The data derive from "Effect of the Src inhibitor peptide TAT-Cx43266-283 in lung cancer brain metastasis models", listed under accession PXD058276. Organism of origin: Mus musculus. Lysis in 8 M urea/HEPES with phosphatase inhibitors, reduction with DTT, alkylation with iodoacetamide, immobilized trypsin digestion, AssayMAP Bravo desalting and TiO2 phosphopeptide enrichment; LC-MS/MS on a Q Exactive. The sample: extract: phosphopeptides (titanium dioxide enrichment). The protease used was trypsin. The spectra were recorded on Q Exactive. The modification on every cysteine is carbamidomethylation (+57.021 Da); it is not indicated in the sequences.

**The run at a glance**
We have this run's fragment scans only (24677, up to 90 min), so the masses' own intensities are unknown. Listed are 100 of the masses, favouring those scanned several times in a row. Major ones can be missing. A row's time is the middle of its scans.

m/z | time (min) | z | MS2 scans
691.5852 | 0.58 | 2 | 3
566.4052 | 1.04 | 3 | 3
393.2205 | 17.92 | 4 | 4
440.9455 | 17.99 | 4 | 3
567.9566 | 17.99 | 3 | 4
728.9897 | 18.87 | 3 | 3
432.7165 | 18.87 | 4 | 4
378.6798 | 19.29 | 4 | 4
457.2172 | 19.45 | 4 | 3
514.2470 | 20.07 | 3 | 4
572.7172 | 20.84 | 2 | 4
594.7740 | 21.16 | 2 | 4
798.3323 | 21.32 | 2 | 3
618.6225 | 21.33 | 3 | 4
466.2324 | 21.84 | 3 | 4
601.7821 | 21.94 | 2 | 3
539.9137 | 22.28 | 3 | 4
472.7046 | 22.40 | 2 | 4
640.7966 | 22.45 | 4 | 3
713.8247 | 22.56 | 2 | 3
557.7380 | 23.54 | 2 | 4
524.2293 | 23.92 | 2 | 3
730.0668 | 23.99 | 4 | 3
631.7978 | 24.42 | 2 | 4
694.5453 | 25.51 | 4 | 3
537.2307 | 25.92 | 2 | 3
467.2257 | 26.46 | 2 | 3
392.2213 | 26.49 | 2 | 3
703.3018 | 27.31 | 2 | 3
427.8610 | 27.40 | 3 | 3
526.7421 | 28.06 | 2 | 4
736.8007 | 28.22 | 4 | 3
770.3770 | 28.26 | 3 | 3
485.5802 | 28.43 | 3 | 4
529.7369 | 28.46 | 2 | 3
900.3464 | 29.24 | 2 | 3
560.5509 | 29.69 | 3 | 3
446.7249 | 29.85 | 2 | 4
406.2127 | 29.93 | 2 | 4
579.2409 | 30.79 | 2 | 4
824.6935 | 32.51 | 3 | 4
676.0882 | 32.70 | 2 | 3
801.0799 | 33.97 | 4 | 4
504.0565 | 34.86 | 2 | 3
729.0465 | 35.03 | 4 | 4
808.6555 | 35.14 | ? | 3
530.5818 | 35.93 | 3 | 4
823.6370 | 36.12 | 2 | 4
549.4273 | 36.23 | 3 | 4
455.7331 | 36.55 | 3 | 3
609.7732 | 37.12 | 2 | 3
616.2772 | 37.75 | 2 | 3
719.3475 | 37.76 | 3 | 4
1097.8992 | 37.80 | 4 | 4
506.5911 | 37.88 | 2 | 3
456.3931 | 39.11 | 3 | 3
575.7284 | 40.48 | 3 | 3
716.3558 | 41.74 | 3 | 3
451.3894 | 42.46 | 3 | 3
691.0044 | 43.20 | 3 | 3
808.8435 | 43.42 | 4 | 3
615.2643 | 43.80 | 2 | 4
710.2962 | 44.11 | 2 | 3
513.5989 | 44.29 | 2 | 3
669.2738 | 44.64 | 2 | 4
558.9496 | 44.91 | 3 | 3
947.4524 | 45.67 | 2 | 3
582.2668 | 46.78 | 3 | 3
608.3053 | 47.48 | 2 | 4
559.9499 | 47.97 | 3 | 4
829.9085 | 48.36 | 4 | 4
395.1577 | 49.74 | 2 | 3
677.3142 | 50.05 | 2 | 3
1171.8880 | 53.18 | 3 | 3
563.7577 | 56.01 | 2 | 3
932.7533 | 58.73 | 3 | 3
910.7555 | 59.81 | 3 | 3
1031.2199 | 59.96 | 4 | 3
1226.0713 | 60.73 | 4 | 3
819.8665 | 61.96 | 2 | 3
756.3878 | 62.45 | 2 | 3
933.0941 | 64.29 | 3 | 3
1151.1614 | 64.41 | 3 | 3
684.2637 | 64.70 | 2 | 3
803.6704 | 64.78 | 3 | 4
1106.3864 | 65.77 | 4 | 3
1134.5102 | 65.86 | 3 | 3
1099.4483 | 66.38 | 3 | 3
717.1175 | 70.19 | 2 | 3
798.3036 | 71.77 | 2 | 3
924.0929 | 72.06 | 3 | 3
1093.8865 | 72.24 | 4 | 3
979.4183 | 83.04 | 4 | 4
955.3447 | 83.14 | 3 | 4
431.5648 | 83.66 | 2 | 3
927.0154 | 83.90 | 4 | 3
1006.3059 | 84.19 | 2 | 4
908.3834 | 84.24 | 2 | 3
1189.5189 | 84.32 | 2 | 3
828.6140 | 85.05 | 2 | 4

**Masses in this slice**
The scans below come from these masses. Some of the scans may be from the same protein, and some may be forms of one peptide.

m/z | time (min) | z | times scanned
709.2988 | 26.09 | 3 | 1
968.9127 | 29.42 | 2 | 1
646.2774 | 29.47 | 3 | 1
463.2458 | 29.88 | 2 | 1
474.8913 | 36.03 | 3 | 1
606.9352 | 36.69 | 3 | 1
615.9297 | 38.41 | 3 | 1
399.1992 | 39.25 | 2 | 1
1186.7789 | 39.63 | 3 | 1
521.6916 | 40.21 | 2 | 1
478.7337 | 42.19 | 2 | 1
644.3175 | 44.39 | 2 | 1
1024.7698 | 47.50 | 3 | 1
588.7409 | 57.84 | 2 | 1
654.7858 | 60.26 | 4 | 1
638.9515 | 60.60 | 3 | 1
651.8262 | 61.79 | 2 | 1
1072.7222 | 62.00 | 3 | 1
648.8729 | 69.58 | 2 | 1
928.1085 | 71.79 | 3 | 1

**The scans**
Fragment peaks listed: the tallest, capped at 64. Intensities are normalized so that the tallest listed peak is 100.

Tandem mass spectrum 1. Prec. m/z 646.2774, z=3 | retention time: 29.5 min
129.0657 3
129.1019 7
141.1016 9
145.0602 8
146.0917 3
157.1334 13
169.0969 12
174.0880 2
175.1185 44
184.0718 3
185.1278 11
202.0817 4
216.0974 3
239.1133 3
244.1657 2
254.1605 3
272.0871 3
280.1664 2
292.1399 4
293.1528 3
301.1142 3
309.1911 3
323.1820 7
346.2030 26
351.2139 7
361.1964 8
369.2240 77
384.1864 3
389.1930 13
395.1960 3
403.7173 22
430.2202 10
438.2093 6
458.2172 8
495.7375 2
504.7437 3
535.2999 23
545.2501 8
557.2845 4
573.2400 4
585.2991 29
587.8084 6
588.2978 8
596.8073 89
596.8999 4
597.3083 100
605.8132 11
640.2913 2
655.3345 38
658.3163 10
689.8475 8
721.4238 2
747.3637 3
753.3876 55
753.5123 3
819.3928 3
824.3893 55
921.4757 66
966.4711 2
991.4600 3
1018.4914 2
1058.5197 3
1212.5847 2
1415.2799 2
Fragment annotation: 175.1185: y1 +R; 585.2991: y5; 293.1528: y5^2; 753.3876: y7 +PA; 921.4757: y9 +PA; 655.3345: y13^2; 145.0602: b2 +GS; 384.1864: y3-17; 689.8475: y14-98^2; 747.3637: y15-98^2; 292.1399: PGH internal; 389.1930: PPGH internal; 557.2845: PPGHPA internal
Candidate sequences:
  GSNSDS(ph)PPGHPAPAPSPER: 0.99
From: Ankyrin repeat domain-containing protein 63 (Ankrd63, A2ARS0)

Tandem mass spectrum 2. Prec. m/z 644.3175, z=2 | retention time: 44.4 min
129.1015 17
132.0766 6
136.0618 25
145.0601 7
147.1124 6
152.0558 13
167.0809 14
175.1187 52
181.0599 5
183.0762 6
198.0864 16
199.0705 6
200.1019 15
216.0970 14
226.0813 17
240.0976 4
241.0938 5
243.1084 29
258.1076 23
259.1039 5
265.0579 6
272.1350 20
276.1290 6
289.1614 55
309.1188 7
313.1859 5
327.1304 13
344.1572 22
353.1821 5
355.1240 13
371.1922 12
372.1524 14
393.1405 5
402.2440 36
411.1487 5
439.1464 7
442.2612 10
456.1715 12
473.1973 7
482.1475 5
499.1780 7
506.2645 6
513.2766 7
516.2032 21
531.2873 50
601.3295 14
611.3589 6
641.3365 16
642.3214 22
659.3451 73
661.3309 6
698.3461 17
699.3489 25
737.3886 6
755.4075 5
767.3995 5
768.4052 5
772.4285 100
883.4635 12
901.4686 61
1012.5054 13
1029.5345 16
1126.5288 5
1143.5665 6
Fragment annotation: nothing assigned
Candidate sequences: not identified

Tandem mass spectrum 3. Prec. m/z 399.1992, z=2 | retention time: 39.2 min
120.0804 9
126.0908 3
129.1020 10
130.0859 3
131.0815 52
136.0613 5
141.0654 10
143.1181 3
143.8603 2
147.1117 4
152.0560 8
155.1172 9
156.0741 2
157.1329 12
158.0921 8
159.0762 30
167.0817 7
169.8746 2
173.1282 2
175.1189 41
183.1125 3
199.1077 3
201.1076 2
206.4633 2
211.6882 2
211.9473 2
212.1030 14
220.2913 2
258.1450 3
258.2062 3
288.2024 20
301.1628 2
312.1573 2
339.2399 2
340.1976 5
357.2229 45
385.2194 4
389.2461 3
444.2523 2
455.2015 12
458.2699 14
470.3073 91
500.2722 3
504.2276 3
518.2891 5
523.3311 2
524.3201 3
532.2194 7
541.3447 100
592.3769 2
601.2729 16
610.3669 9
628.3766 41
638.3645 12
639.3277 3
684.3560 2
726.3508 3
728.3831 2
Fragment annotation: 175.1189: y1 +R; 288.2024: y2 +I; 455.2015: y3 +S(ph); 639.3277: y5 +AI; 726.3508: y6 +S; 159.0762: b2 +AS; 158.0921: y1-17; 357.2229: y3-98; 470.3073: y4-98; 541.3447: y5-98; 628.3766: y6-98; 141.0654: b2-18; 212.1030: b3-18; 131.0815: a2
Candidate sequences:
  ASAIS(ph)IR: 0.90
  ASAIS(ph)LR: 0.05
Mass alone cannot separate the I and L versions.
From: PEST proteolytic signal-containing nuclear protein (Pcnp, Q6P8I4)

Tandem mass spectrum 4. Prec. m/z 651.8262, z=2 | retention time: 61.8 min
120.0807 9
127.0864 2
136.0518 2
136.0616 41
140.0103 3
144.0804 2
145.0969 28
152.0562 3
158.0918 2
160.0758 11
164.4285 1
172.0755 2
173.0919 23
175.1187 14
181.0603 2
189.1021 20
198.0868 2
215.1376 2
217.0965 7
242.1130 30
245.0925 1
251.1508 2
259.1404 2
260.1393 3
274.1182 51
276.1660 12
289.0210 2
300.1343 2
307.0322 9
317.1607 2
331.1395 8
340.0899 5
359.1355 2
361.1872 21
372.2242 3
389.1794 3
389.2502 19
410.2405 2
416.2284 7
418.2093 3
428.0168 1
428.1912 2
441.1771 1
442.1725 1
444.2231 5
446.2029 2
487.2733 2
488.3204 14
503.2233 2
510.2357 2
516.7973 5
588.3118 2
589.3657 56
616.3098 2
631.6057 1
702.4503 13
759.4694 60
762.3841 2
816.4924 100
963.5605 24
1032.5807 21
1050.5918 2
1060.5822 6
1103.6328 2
Fragment annotation: 175.1187: y1 +R; 276.1660: y2 +T; 389.2502: y3 +L; 488.3204: y4 +V; 589.3657: y5 +T; 702.4503: y6 +I; 759.4694: y7 +G; 816.4924: y8 +G; 963.5605: y9 +F; 173.0919: b2 +TA; 340.0899: b3 +S(ph); 158.0918: y1-17; 259.1404: y2-17; 372.2242: y3-17; 1032.5807: y10-98; 516.7973: y10-98^2; 242.1130: b3-98; 389.1794: b4-98; 446.2029: b5-98; 503.2233: b6-98; 616.3098: b7-98; 145.0969: a2; 215.1376: IT internal; 120.0807: imm F
Candidate sequences:
  TAS(ph)FGGITVLTR: 0.99
From: cAMP-regulated phosphoprotein 21 (Arpp21, Q9DCB4)

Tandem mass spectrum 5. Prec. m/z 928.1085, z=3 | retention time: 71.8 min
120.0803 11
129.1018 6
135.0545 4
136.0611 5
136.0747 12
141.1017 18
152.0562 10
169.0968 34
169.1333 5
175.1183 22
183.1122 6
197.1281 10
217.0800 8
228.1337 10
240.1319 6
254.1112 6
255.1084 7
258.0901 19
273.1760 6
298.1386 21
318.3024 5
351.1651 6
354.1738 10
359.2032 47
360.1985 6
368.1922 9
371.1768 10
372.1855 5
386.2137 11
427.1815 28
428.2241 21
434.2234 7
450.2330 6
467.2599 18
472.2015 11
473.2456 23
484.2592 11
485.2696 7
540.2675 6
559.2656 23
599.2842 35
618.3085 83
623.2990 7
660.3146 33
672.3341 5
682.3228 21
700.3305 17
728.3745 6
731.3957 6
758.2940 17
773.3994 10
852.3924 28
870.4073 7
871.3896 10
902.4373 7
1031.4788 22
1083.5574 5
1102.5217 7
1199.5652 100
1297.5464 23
Fragment annotation: 175.1183: y1 +R; 359.2032: y3 +PS; 758.2940: y6 +TMS(ph); 1297.5464: y11; 852.3924: y23^3; 228.1337: b2 +LN; 485.2696: b5 +GTV; 1083.5574: b10; 428.2241: y4-98; 559.2656: y5-98; 660.3146: y6-98; 773.3994: y7-98; 427.1815: y7-18^2; 902.4373: y8-98; 1031.4788: y9-98; 1102.5217: y10-98; 1199.5652: y11-98; 368.1922: b4-18; 467.2599: b5-18; 141.1017: PA-28 internal; 169.0968: PA internal; 169.1333: VP-28 internal; 197.1281: VP internal; 217.0800: DT internal; 258.0901: PC internal; 298.1386: PAE internal; 371.1768: PCL internal; 372.1855: NGTV internal; 484.2592: PCLL internal; 540.2675: PAEEL internal; 599.2842: PCLLD internal; 700.3305: PCLLDT internal
Candidate sequences:
  LNGTVPCLLDTSTIPAEELTMS(ph)PSR: 0.98
From: STE20-related kinase adapter protein alpha (Strada, Q3UUJ4)

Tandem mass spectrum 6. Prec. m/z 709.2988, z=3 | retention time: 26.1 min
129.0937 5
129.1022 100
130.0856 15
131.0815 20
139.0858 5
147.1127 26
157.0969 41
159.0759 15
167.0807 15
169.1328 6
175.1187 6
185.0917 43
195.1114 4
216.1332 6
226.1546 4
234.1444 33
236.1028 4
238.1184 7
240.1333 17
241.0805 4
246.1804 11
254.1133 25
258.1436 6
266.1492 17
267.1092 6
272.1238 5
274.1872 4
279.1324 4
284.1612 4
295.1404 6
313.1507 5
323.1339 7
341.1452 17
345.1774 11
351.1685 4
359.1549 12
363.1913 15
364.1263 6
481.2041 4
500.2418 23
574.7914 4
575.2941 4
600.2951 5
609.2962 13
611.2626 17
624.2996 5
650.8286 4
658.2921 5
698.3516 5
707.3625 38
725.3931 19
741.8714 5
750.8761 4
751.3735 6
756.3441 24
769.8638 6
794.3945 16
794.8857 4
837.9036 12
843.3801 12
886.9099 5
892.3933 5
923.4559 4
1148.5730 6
Fragment annotation: 147.1127: y1 +K; 234.1444: y2 +S; 363.1913: y3 +E; 500.2418: y4 +H; 725.3931: y6 +PK; 892.3933: y7 +S(ph); 159.0759: b2 +GT; 129.1022: y1-18; 130.0856: y1-17; 216.1332: y2-18; 345.1774: y3-18; 923.4559: y8-98; 1148.5730: y10-98; 574.7914: y10-98^2; 658.2921: y11-98^2; 756.3441: y13-98^2; 843.3801: y15-98^2; 238.1184: b3-18; 131.0815: a2; 254.1133: PSS-18 internal; 266.1492: SPV-18 internal; 272.1238: PSS internal; 284.1612: SPV internal; 359.1549: PSSS internal; 364.1263: PVS(ph) internal; 575.2941: y10-98^2 13C
Candidate sequences:
  GTPSSSPVS(ph)PQES(ph)PKHESK: 0.99
From: Sorbin and SH3 domain-containing protein 1 (Sorbs1, Q62417)

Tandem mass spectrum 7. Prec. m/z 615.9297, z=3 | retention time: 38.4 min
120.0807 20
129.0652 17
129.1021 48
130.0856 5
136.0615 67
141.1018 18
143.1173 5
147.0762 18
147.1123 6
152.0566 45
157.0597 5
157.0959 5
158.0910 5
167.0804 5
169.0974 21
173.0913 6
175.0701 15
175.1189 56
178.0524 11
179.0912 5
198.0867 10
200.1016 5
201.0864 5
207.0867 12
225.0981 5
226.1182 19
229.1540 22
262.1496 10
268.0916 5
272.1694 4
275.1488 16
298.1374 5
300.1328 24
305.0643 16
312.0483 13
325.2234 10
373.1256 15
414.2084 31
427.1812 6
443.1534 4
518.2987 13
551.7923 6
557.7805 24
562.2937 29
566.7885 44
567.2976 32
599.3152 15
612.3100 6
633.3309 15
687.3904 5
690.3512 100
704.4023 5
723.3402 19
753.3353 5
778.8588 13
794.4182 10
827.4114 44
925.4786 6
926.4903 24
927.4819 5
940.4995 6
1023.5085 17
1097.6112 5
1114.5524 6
Fragment annotation: 175.1189: y1 +R; 262.1496: y2 +S; 562.2937: y6; 633.3309: y7 +A; 690.3512: y8 +G; 827.4114: y9 +H; 414.2084: y9^2; 940.4995: y10 +L; 1114.5524: y12 +SS; 557.7805: y12^2; 175.0701: b2 +SS; 158.0910: y1-17; 723.3402: y15-98^2; 157.0597: b2-18; 147.0762: a2; 120.0807: imm F
Candidate sequences:
  SSQS(ph)FDSSLHGAGSGVSR: 0.98
From: SLAIN motif-containing protein 1 (Slain1, Q68FF7)

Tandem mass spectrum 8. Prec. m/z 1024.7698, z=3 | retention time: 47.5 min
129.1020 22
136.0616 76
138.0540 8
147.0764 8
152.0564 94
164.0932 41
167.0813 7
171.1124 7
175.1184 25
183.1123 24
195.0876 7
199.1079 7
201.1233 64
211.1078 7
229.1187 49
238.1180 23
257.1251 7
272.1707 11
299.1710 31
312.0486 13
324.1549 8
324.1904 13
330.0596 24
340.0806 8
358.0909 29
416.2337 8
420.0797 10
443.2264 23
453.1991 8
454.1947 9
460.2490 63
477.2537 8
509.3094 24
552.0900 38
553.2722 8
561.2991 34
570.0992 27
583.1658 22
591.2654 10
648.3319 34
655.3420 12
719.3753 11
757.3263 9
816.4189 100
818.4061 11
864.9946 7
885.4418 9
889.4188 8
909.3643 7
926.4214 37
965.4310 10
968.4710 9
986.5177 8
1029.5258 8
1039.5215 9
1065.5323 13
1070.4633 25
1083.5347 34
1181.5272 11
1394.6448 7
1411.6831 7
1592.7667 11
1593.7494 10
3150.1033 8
Fragment annotation: 175.1184: y1 +R; 460.2490: y4 +PST; 561.2991: y5 +T; 648.3319: y6 +S; 719.3753: y7 +A; 816.4189: y8 +P; 1181.5272: y11 +PTS(ph); 591.2654: y11^2; 229.1187: b2 +EV; 655.3420: b6; 1411.6831: b14; 443.2264: y4-17; 885.4418: y9-98; 1083.5347: y11-98; 211.1078: b2-18; 324.1904: b3-18; 1394.6448: b14-17; 201.1233: a2; 299.1710: LGQ internal
Candidate sequences:
  EVLGQQGYIGHGGDPSS(ph)EPTS(ph)PASTPSTR: 0.55
  EVLGQQGYIGHGGDPS(ph)SEPTS(ph)PASTPSTR: 0.30
The site of the modification is ambiguous.
From: Tripartite motif-containing protein 46 (Trim46, Q7TNM2)

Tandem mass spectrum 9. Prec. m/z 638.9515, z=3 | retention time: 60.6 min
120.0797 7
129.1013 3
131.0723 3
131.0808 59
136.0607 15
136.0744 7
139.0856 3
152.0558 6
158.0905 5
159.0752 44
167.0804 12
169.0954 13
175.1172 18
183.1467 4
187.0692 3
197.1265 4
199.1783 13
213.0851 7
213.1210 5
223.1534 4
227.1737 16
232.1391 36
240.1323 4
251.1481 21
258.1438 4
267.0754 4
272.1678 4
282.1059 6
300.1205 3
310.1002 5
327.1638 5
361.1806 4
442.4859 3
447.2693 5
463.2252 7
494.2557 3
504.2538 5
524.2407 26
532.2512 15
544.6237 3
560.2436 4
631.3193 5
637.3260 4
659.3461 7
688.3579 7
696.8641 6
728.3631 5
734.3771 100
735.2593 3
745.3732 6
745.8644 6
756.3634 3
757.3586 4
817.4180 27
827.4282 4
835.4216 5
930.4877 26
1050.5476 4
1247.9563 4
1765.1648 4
Fragment annotation: 175.1172: y1 +R; 232.1391: y2 +G; 361.1806: y3 +E; 524.2407: y4 +Y; 637.3260: y5 +I; 734.3771: y6 +P; 159.0752: b2 +SA; 258.1438: b3 +V; 158.0905: y1-17; 817.4180: y7-98; 696.8641: y12-98^2; 240.1323: b3-18; 327.1638: b4-98; 131.0808: a2; 187.0692: EG internal; 213.0851: PD internal; 223.1534: LH-28 internal; 251.1481: LH internal; 463.2252: PDLH internal; 136.0744: imm Y
Candidate sequences:
  SAVS(ph)PDLHIT(ph)PIYEGR: 0.99
From: Plakophilin-4 (Pkp4, Q68FH0)

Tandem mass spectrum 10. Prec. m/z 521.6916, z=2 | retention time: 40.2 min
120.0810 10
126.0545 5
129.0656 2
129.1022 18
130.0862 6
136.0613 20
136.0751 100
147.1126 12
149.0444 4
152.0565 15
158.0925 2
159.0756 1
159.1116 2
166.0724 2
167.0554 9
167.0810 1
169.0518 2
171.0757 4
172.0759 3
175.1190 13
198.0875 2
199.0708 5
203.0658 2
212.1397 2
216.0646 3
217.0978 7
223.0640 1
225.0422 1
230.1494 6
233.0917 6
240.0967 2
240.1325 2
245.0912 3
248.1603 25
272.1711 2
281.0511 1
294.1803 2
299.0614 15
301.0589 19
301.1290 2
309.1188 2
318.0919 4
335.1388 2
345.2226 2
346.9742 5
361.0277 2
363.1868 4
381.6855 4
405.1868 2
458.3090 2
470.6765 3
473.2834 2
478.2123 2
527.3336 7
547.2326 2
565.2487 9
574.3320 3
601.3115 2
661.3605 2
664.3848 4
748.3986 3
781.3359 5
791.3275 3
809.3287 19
Fragment annotation: 147.1126: y1 +K; 248.1603: y2 +T; 363.1868: y3 +D; 478.2123: y4 +D; 565.2487: y5 +S; 129.1022: y1-18; 130.0862: y1-17; 230.1494: y2-18; 547.2326: y5-18; 781.3359: y7-98; 233.0917: b2-98; 203.0658: SD internal; 318.0919: SDD internal; 120.0810: imm F; 136.0751: imm Y
Candidate sequences:
  YS(ph)FSDDTK: 0.98
From: Sorbin and SH3 domain-containing protein 1 (Sorbs1, Q62417)

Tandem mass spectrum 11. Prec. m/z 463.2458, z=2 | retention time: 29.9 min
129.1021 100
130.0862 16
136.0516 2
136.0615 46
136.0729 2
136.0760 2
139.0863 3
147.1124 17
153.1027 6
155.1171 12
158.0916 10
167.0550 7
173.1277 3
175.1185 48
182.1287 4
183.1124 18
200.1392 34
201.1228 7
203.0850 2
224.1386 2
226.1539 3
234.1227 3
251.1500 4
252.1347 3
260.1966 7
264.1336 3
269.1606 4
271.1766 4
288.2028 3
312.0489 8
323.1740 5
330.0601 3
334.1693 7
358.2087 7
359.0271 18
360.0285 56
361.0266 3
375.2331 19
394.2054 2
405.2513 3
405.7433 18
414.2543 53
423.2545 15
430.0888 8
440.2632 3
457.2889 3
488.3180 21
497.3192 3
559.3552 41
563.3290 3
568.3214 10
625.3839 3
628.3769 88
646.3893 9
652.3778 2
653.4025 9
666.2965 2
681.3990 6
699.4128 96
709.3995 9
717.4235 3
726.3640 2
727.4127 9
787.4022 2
Fragment annotation: 175.1185: y1 +R; 288.2028: y2 +I; 375.2331: y3 +S; 488.3180: y4 +I; 559.3552: y5 +A; 200.1392: b2 +KA; 158.0916: y1-17; 271.1766: y2-17; 358.2087: y3-17; 628.3769: y6-98; 699.4128: y7-98; 182.1287: b2-18; 183.1124: b2-17; 269.1606: b3-98; 653.4025: b7-98; 414.2543: p-98^2; 173.1277: IS-28 internal; 201.1228: IS internal
Candidate sequences:
  KAS(ph)AISIR: 0.99
From: PEST proteolytic signal-containing nuclear protein (Pcnp, Q6P8I4)

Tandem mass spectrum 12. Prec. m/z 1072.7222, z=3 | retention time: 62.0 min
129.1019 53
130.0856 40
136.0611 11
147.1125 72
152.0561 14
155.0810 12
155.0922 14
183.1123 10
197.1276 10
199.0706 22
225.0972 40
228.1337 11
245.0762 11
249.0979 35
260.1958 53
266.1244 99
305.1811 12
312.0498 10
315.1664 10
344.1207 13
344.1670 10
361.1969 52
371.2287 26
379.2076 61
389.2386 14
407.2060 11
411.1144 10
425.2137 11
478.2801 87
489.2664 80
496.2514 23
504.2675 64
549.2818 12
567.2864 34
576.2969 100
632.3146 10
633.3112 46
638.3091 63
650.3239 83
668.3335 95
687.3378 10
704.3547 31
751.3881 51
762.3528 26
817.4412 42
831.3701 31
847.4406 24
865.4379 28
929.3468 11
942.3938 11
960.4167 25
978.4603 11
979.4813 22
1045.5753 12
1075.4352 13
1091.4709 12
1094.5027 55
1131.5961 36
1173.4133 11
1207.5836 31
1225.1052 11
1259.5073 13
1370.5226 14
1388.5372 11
Fragment annotation: 147.1125: y1 +K; 260.1958: y2 +I; 389.2386: y3 +E; 504.2675: y4 +D; 633.3112: y5 +E; 762.3528: y6 +E; 929.3468: y7 +S(ph); 1173.4133: y9 +DE; 266.1244: b2 +HQ; 379.2076: b3 +I; 478.2801: b4 +V; 638.3091: b5 +C; 751.3881: b6 +I; 865.4379: b7 +N; 979.4813: b8 +N; 1094.5027: b9 +D; 1207.5836: b10 +L; 129.1019: y1-18; 130.0856: y1-17; 371.2287: y3-18; 831.3701: y7-98; 960.4167: y8-98; 1075.4352: y9-98; 249.0979: b2-17; 361.1969: b3-18; 228.1337: IN internal; 245.0762: DE internal; 344.1207: NND internal
Candidate sequences:
  HQIVCINNDLS(ph)EEES(ph)DDES(ph)EEDEIK: 0.95
From: Nucleoplasmin-3 (Npm3, Q9CPP0)

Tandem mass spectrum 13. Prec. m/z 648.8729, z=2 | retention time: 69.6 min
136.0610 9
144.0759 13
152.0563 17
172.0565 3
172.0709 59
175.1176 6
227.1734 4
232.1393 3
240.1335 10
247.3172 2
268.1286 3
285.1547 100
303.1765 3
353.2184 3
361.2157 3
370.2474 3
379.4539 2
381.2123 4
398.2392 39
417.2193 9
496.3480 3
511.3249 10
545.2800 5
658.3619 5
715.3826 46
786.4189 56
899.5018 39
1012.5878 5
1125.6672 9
Fragment annotation: 175.1176: y1 +R; 715.3826: y5; 786.4189: y6 +A; 899.5018: y7 +I; 1012.5878: y8 +L; 285.1547: b3 +NAV; 398.2392: b4 +L; 511.3249: b5 +I; 268.1286: b3-17; 381.2123: b4-17; 370.2474: a4
Candidate sequences:
  NAVLIAYTIYR: 0.20
  NAVLAIYTIYR: 0.05
The order of two neighbouring residues is in doubt.

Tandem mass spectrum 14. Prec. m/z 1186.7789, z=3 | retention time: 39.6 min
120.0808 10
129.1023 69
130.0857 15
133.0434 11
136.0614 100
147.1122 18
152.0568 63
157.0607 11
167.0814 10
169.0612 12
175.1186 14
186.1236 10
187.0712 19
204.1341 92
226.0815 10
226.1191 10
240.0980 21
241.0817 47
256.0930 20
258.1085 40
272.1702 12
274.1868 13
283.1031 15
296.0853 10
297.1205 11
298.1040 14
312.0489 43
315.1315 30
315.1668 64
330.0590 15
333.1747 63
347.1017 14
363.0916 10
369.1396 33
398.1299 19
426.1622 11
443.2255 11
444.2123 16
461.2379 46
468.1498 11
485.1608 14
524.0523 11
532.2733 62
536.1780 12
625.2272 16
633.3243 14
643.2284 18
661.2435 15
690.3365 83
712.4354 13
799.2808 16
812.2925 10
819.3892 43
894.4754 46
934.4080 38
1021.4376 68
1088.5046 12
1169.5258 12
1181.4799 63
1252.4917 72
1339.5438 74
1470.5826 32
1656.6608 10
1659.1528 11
Fragment annotation: 147.1122: y1 +K; 204.1341: y2 +G; 333.1747: y3 +E; 461.2379: y4 +Q; 532.2733: y5 +A; 633.3243: y6 +T; 690.3365: y7 +G; 819.3892: y8 +E; 934.4080: y9 +D; 1021.4376: y10 +S; 1181.4799: y11 +C; 1252.4917: y12 +A; 1339.5438: y13 +S; 187.0712: b2 +EG; 661.2435: b8; 129.1023: y1-18; 130.0857: y1-17; 186.1236: y2-18; 315.1668: y3-18; 443.2255: y4-18; 444.2123: y4-17; 169.0612: b2-18; 226.0815: b3-18; 283.1031: b4-18; 398.1299: b5-18; 485.1608: b6-18; 643.2284: b8-18; 240.0980: EQ-18 internal; 258.1085: EQ internal; 297.1205: EQG-18 internal; 315.1315: EQG internal; 133.0434: imm C(cam)
Candidate sequences:
  EGGGDSSASS(ph)PTEEEQEQGEM(ox)SACSDEGTAQEGK with an M+1 precursor: 0.70
  EGGGDSSAS(ph)SPTEEEQEQGEM(ox)SACSDEGTAQEGK with an M+1 precursor: 0.10
  EGGGDSSASSPT(ph)EEEQEQGEM(ox)SACSDEGTAQEGK with an M+1 precursor: 0.05
The site of the modification is ambiguous.
From: MARCKS-related protein (Marcksl1, P28667)

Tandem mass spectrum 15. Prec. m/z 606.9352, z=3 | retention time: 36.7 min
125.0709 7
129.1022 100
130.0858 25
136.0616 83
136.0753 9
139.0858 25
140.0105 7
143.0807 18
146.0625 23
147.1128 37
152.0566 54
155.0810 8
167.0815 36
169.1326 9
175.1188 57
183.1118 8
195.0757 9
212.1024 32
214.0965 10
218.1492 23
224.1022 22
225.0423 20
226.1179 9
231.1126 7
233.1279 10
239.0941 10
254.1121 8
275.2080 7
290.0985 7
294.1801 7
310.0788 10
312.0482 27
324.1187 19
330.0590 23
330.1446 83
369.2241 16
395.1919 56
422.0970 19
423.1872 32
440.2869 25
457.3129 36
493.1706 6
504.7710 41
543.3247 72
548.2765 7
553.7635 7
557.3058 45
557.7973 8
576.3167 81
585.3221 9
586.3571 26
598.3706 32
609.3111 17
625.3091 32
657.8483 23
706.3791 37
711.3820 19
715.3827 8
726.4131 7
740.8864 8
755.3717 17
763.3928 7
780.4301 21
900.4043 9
Fragment annotation: 175.1188: y1 +R; 543.3247: y5; 625.3091: y11^2; 755.3717: y13^2 +PY; 143.0807: b2 +AA; 310.0788: b3 +S(ph); 780.4301: y8-98; 576.3167: y11-98^2; 657.8483: y12-98^2; 706.3791: y13-98^2; 125.0709: b2-18; 212.1024: b3-98; 136.0753: imm Y
Candidate sequences:
  AAS(ph)PYSQRPAS(ph)PTAVR: 0.90
From: Plakophilin-4 (Pkp4, Q68FH0)

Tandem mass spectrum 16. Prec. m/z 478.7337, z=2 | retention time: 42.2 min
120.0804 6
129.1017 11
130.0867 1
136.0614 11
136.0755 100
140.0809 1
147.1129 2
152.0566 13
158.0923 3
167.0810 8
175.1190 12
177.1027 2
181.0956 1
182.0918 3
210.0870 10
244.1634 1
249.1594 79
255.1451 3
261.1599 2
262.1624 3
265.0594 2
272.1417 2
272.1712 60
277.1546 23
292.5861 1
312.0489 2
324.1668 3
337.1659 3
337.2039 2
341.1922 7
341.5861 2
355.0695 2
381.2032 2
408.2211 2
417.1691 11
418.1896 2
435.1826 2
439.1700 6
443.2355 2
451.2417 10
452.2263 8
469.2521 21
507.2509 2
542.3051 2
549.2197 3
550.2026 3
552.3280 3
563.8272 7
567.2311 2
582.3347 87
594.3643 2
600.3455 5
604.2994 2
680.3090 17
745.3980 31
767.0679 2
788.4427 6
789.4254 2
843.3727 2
Fragment annotation: 175.1190: y1 +R; 272.1712: y2 +P; 439.1700: y3 +S(ph); 567.2311: y4 +Q; 680.3090: y5 +L; 843.3727: y6 +Y; 277.1546: b2 +LY; 158.0923: y1-17; 255.1451: y2-17; 341.1922: y3-98; 469.2521: y4-98; 549.2197: y4-18; 550.2026: y4-17; 582.3347: y5-98; 745.3980: y6-98; 249.1594: a2; 265.0594: S(ph)P internal; 136.0755: imm Y
Candidate sequences:
  LYLQS(ph)PR: 0.99
From: Plakophilin-4 (Pkp4, Q68FH0)

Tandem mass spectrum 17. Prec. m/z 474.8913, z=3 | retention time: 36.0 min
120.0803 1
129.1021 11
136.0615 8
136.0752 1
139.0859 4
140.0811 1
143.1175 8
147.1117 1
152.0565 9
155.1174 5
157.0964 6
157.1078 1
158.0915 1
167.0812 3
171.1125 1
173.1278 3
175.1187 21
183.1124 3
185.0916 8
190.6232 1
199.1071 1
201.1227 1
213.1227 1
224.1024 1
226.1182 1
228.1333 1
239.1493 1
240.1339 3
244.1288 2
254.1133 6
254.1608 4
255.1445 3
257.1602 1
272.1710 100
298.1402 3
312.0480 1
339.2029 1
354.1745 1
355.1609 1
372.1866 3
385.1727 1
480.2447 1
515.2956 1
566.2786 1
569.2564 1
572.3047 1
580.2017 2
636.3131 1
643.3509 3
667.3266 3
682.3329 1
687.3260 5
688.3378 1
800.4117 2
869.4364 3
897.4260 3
Fragment annotation: 175.1187: y1 +R; 272.1710: y2 +P; 515.2956: y4 +KD; 643.3509: y5 +Q; 185.0916: b2 +SP; 580.2017: b5 +S(ph)ID; 157.1078: y1-18; 158.0915: y1-17; 254.1608: y2-18; 255.1445: y2-17; 167.0812: b2-18; 254.1133: b3-98; 569.2564: b6-98; 682.3329: b7-98; 157.0964: a2; 173.1278: SI-28 internal; 183.1124: SI-18 internal; 201.1227: SI internal; 244.1288: KD internal; 257.1602: QK internal; 372.1866: QKD internal
Candidate sequences:
  SPS(ph)IDSIQKDPR: 0.45
  S(ph)PSIDSIQKDPR: 0.45
  SPSIDS(ph)IQKDPR: 0.05
The site of the modification is ambiguous.
From: Plakophilin-4 (Pkp4, Q68FH0) (or a close relative)

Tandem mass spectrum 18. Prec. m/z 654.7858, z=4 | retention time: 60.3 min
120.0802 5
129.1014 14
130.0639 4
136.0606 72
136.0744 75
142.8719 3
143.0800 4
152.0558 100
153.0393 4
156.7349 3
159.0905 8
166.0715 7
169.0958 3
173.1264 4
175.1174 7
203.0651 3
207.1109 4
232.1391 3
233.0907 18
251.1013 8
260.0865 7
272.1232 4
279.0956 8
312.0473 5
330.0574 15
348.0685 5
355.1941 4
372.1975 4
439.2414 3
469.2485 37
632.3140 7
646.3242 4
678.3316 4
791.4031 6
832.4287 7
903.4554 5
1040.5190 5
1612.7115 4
Fragment annotation: nothing assigned
Candidate sequences: no confident match

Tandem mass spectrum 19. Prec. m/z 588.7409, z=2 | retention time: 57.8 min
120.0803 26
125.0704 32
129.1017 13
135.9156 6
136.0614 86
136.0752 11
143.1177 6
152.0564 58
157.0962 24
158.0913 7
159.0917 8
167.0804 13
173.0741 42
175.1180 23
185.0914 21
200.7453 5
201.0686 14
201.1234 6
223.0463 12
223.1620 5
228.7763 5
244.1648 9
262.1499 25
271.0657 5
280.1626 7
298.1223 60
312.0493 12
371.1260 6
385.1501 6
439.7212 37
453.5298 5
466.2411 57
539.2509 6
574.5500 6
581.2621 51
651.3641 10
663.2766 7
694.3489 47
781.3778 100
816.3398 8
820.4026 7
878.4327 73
Fragment annotation: 175.1180: y1 +R; 466.2411: y4 +FSG; 581.2621: y5 +D; 694.3489: y6 +L; 781.3778: y7 +S; 878.4327: y8 +P; 439.7212: y8^2; 158.0913: y1-17; 201.0686: b2-98; 298.1223: b3-98; 385.1501: b4-98; 157.0962: PS-28 internal; 167.0804: PS-18 internal; 185.0914: PS internal; 201.1234: SL internal; 120.0803: imm F
Candidate sequences:
  S(ph)MPSLDFSGR: 0.99
From: Sorbin and SH3 domain-containing protein 1 (Sorbs1, Q62417)

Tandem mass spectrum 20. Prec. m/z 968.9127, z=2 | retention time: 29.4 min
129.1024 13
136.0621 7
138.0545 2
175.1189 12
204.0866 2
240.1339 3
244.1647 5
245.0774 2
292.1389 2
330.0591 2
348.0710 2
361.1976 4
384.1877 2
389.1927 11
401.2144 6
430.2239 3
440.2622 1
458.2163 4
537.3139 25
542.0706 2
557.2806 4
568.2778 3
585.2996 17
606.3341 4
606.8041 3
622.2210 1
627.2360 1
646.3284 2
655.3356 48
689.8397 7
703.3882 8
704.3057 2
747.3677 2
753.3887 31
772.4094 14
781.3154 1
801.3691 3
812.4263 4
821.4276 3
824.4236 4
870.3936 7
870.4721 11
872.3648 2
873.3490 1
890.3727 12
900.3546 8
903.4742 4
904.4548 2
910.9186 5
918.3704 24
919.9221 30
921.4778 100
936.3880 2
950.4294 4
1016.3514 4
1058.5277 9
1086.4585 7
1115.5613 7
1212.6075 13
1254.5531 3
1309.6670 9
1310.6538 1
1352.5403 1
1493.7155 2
Same neutral mass as scan 1, in a different charge state and at about the same time. Shared peaks include scan 1's y1, y5, y7, y9 and y13^2.
Fragment annotation: 175.1189: y1 +R; 401.2144: y3 +PE; 585.2996: y5 +PS; 753.3887: y7 +PA; 824.4236: y8 +A; 921.4778: y9 +P; 1058.5277: y10 +H; 1115.5613: y11 +G; 1212.6075: y12 +P; 606.8041: y12^2; 1309.6670: y13 +P; 655.3356: y13^2; 1016.3514: b10; 1352.5403: b14; 384.1877: y3-17; 568.2778: y5-17; 903.4742: y9-18; 904.4548: y9-17; 646.3284: y13-18^2; 689.8397: y14-98^2; 1493.7155: y15-98; 747.3677: y15-98^2; 627.2360: b7-98; 781.3154: b9-98; 918.3704: b10-98; 1086.4585: b12-98; 1254.5531: b14-98; 873.3490: b18-17^2; 919.9221: p-98^2; 240.1339: APA internal; 292.1389: PGH internal; 389.1927: PPGH internal; 557.2806: PPGHPA internal
Candidate sequences:
  GSNSDS(ph)PPGHPAPAPSPER: 0.98
From: Ankyrin repeat domain-containing protein 63 (Ankrd63, A2ARS0)

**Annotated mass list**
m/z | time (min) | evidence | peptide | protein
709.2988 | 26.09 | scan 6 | GTPSSSPVS(ph)PQES(ph)PKHESK | Sorbs1
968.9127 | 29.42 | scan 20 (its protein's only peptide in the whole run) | GSNSDS(ph)PPGHPAPAPSPER | Ankrd63 (rests on one peptide)
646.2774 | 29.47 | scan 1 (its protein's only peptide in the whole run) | GSNSDS(ph)PPGHPAPAPSPER | Ankrd63 (rests on one peptide)
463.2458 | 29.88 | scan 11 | KAS(ph)AISIR | Pcnp
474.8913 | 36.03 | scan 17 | SPS(ph)IDSIQKDPR (site uncertain) | Pkp4 (or a close relative)
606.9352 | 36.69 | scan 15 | AAS(ph)PYSQRPAS(ph)PTAVR | Pkp4
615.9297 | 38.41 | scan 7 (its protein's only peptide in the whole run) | SSQS(ph)FDSSLHGAGSGVSR | Slain1 (rests on one peptide)
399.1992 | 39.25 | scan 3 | ASAIS(ph)IR | Pcnp
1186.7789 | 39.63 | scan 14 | EGGGDSSASS(ph)PTEEEQEQGEM(ox)SACSDEGTAQEGK with an M+1 precursor (site uncertain) | Marcksl1
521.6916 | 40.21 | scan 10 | YS(ph)FSDDTK | Sorbs1
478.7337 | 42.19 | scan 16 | LYLQS(ph)PR | Pkp4
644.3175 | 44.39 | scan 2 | no label | -
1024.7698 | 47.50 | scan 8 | EVLGQQGYIGHGGDPSS(ph)EPTS(ph)PASTPSTR (site uncertain) | Trim46
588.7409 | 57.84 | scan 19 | S(ph)MPSLDFSGR | Sorbs1
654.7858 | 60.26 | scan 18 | no label | -
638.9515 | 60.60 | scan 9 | SAVS(ph)PDLHIT(ph)PIYEGR | Pkp4
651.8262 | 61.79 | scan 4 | TAS(ph)FGGITVLTR | Arpp21
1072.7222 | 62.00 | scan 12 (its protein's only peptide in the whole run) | HQIVCINNDLS(ph)EEES(ph)DDES(ph)EEDEIK | Npm3 (rests on one peptide)
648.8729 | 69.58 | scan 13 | NAVLIAYTIYR (only a guess) | -
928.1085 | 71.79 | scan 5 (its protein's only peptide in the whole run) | LNGTVPCLLDTSTIPAEELTMS(ph)PSR | Strada (rests on one peptide)

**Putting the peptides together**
- Scans 3 and 11: 2 peptides of PEST proteolytic signal-containing nuclear protein (Pcnp, Q6P8I4). These scans cover residues 82-89 of its 178 residues.
- Scans 6, 10 and 19: 3 peptides of Sorbin and SH3 domain-containing protein 1 (Sorbs1, Q62417). These scans cover residues 50-68, 253-260 and 694-703 of its 1290 residues.
- Scans 9, 15, 16 and 17: 4 peptides of Plakophilin-4 (Pkp4, Q68FH0). These scans cover residues 270-285, 402-417, 509-520 and 1129-1135 of its 1190 residues. 1 of the peptides could also come from a close relative.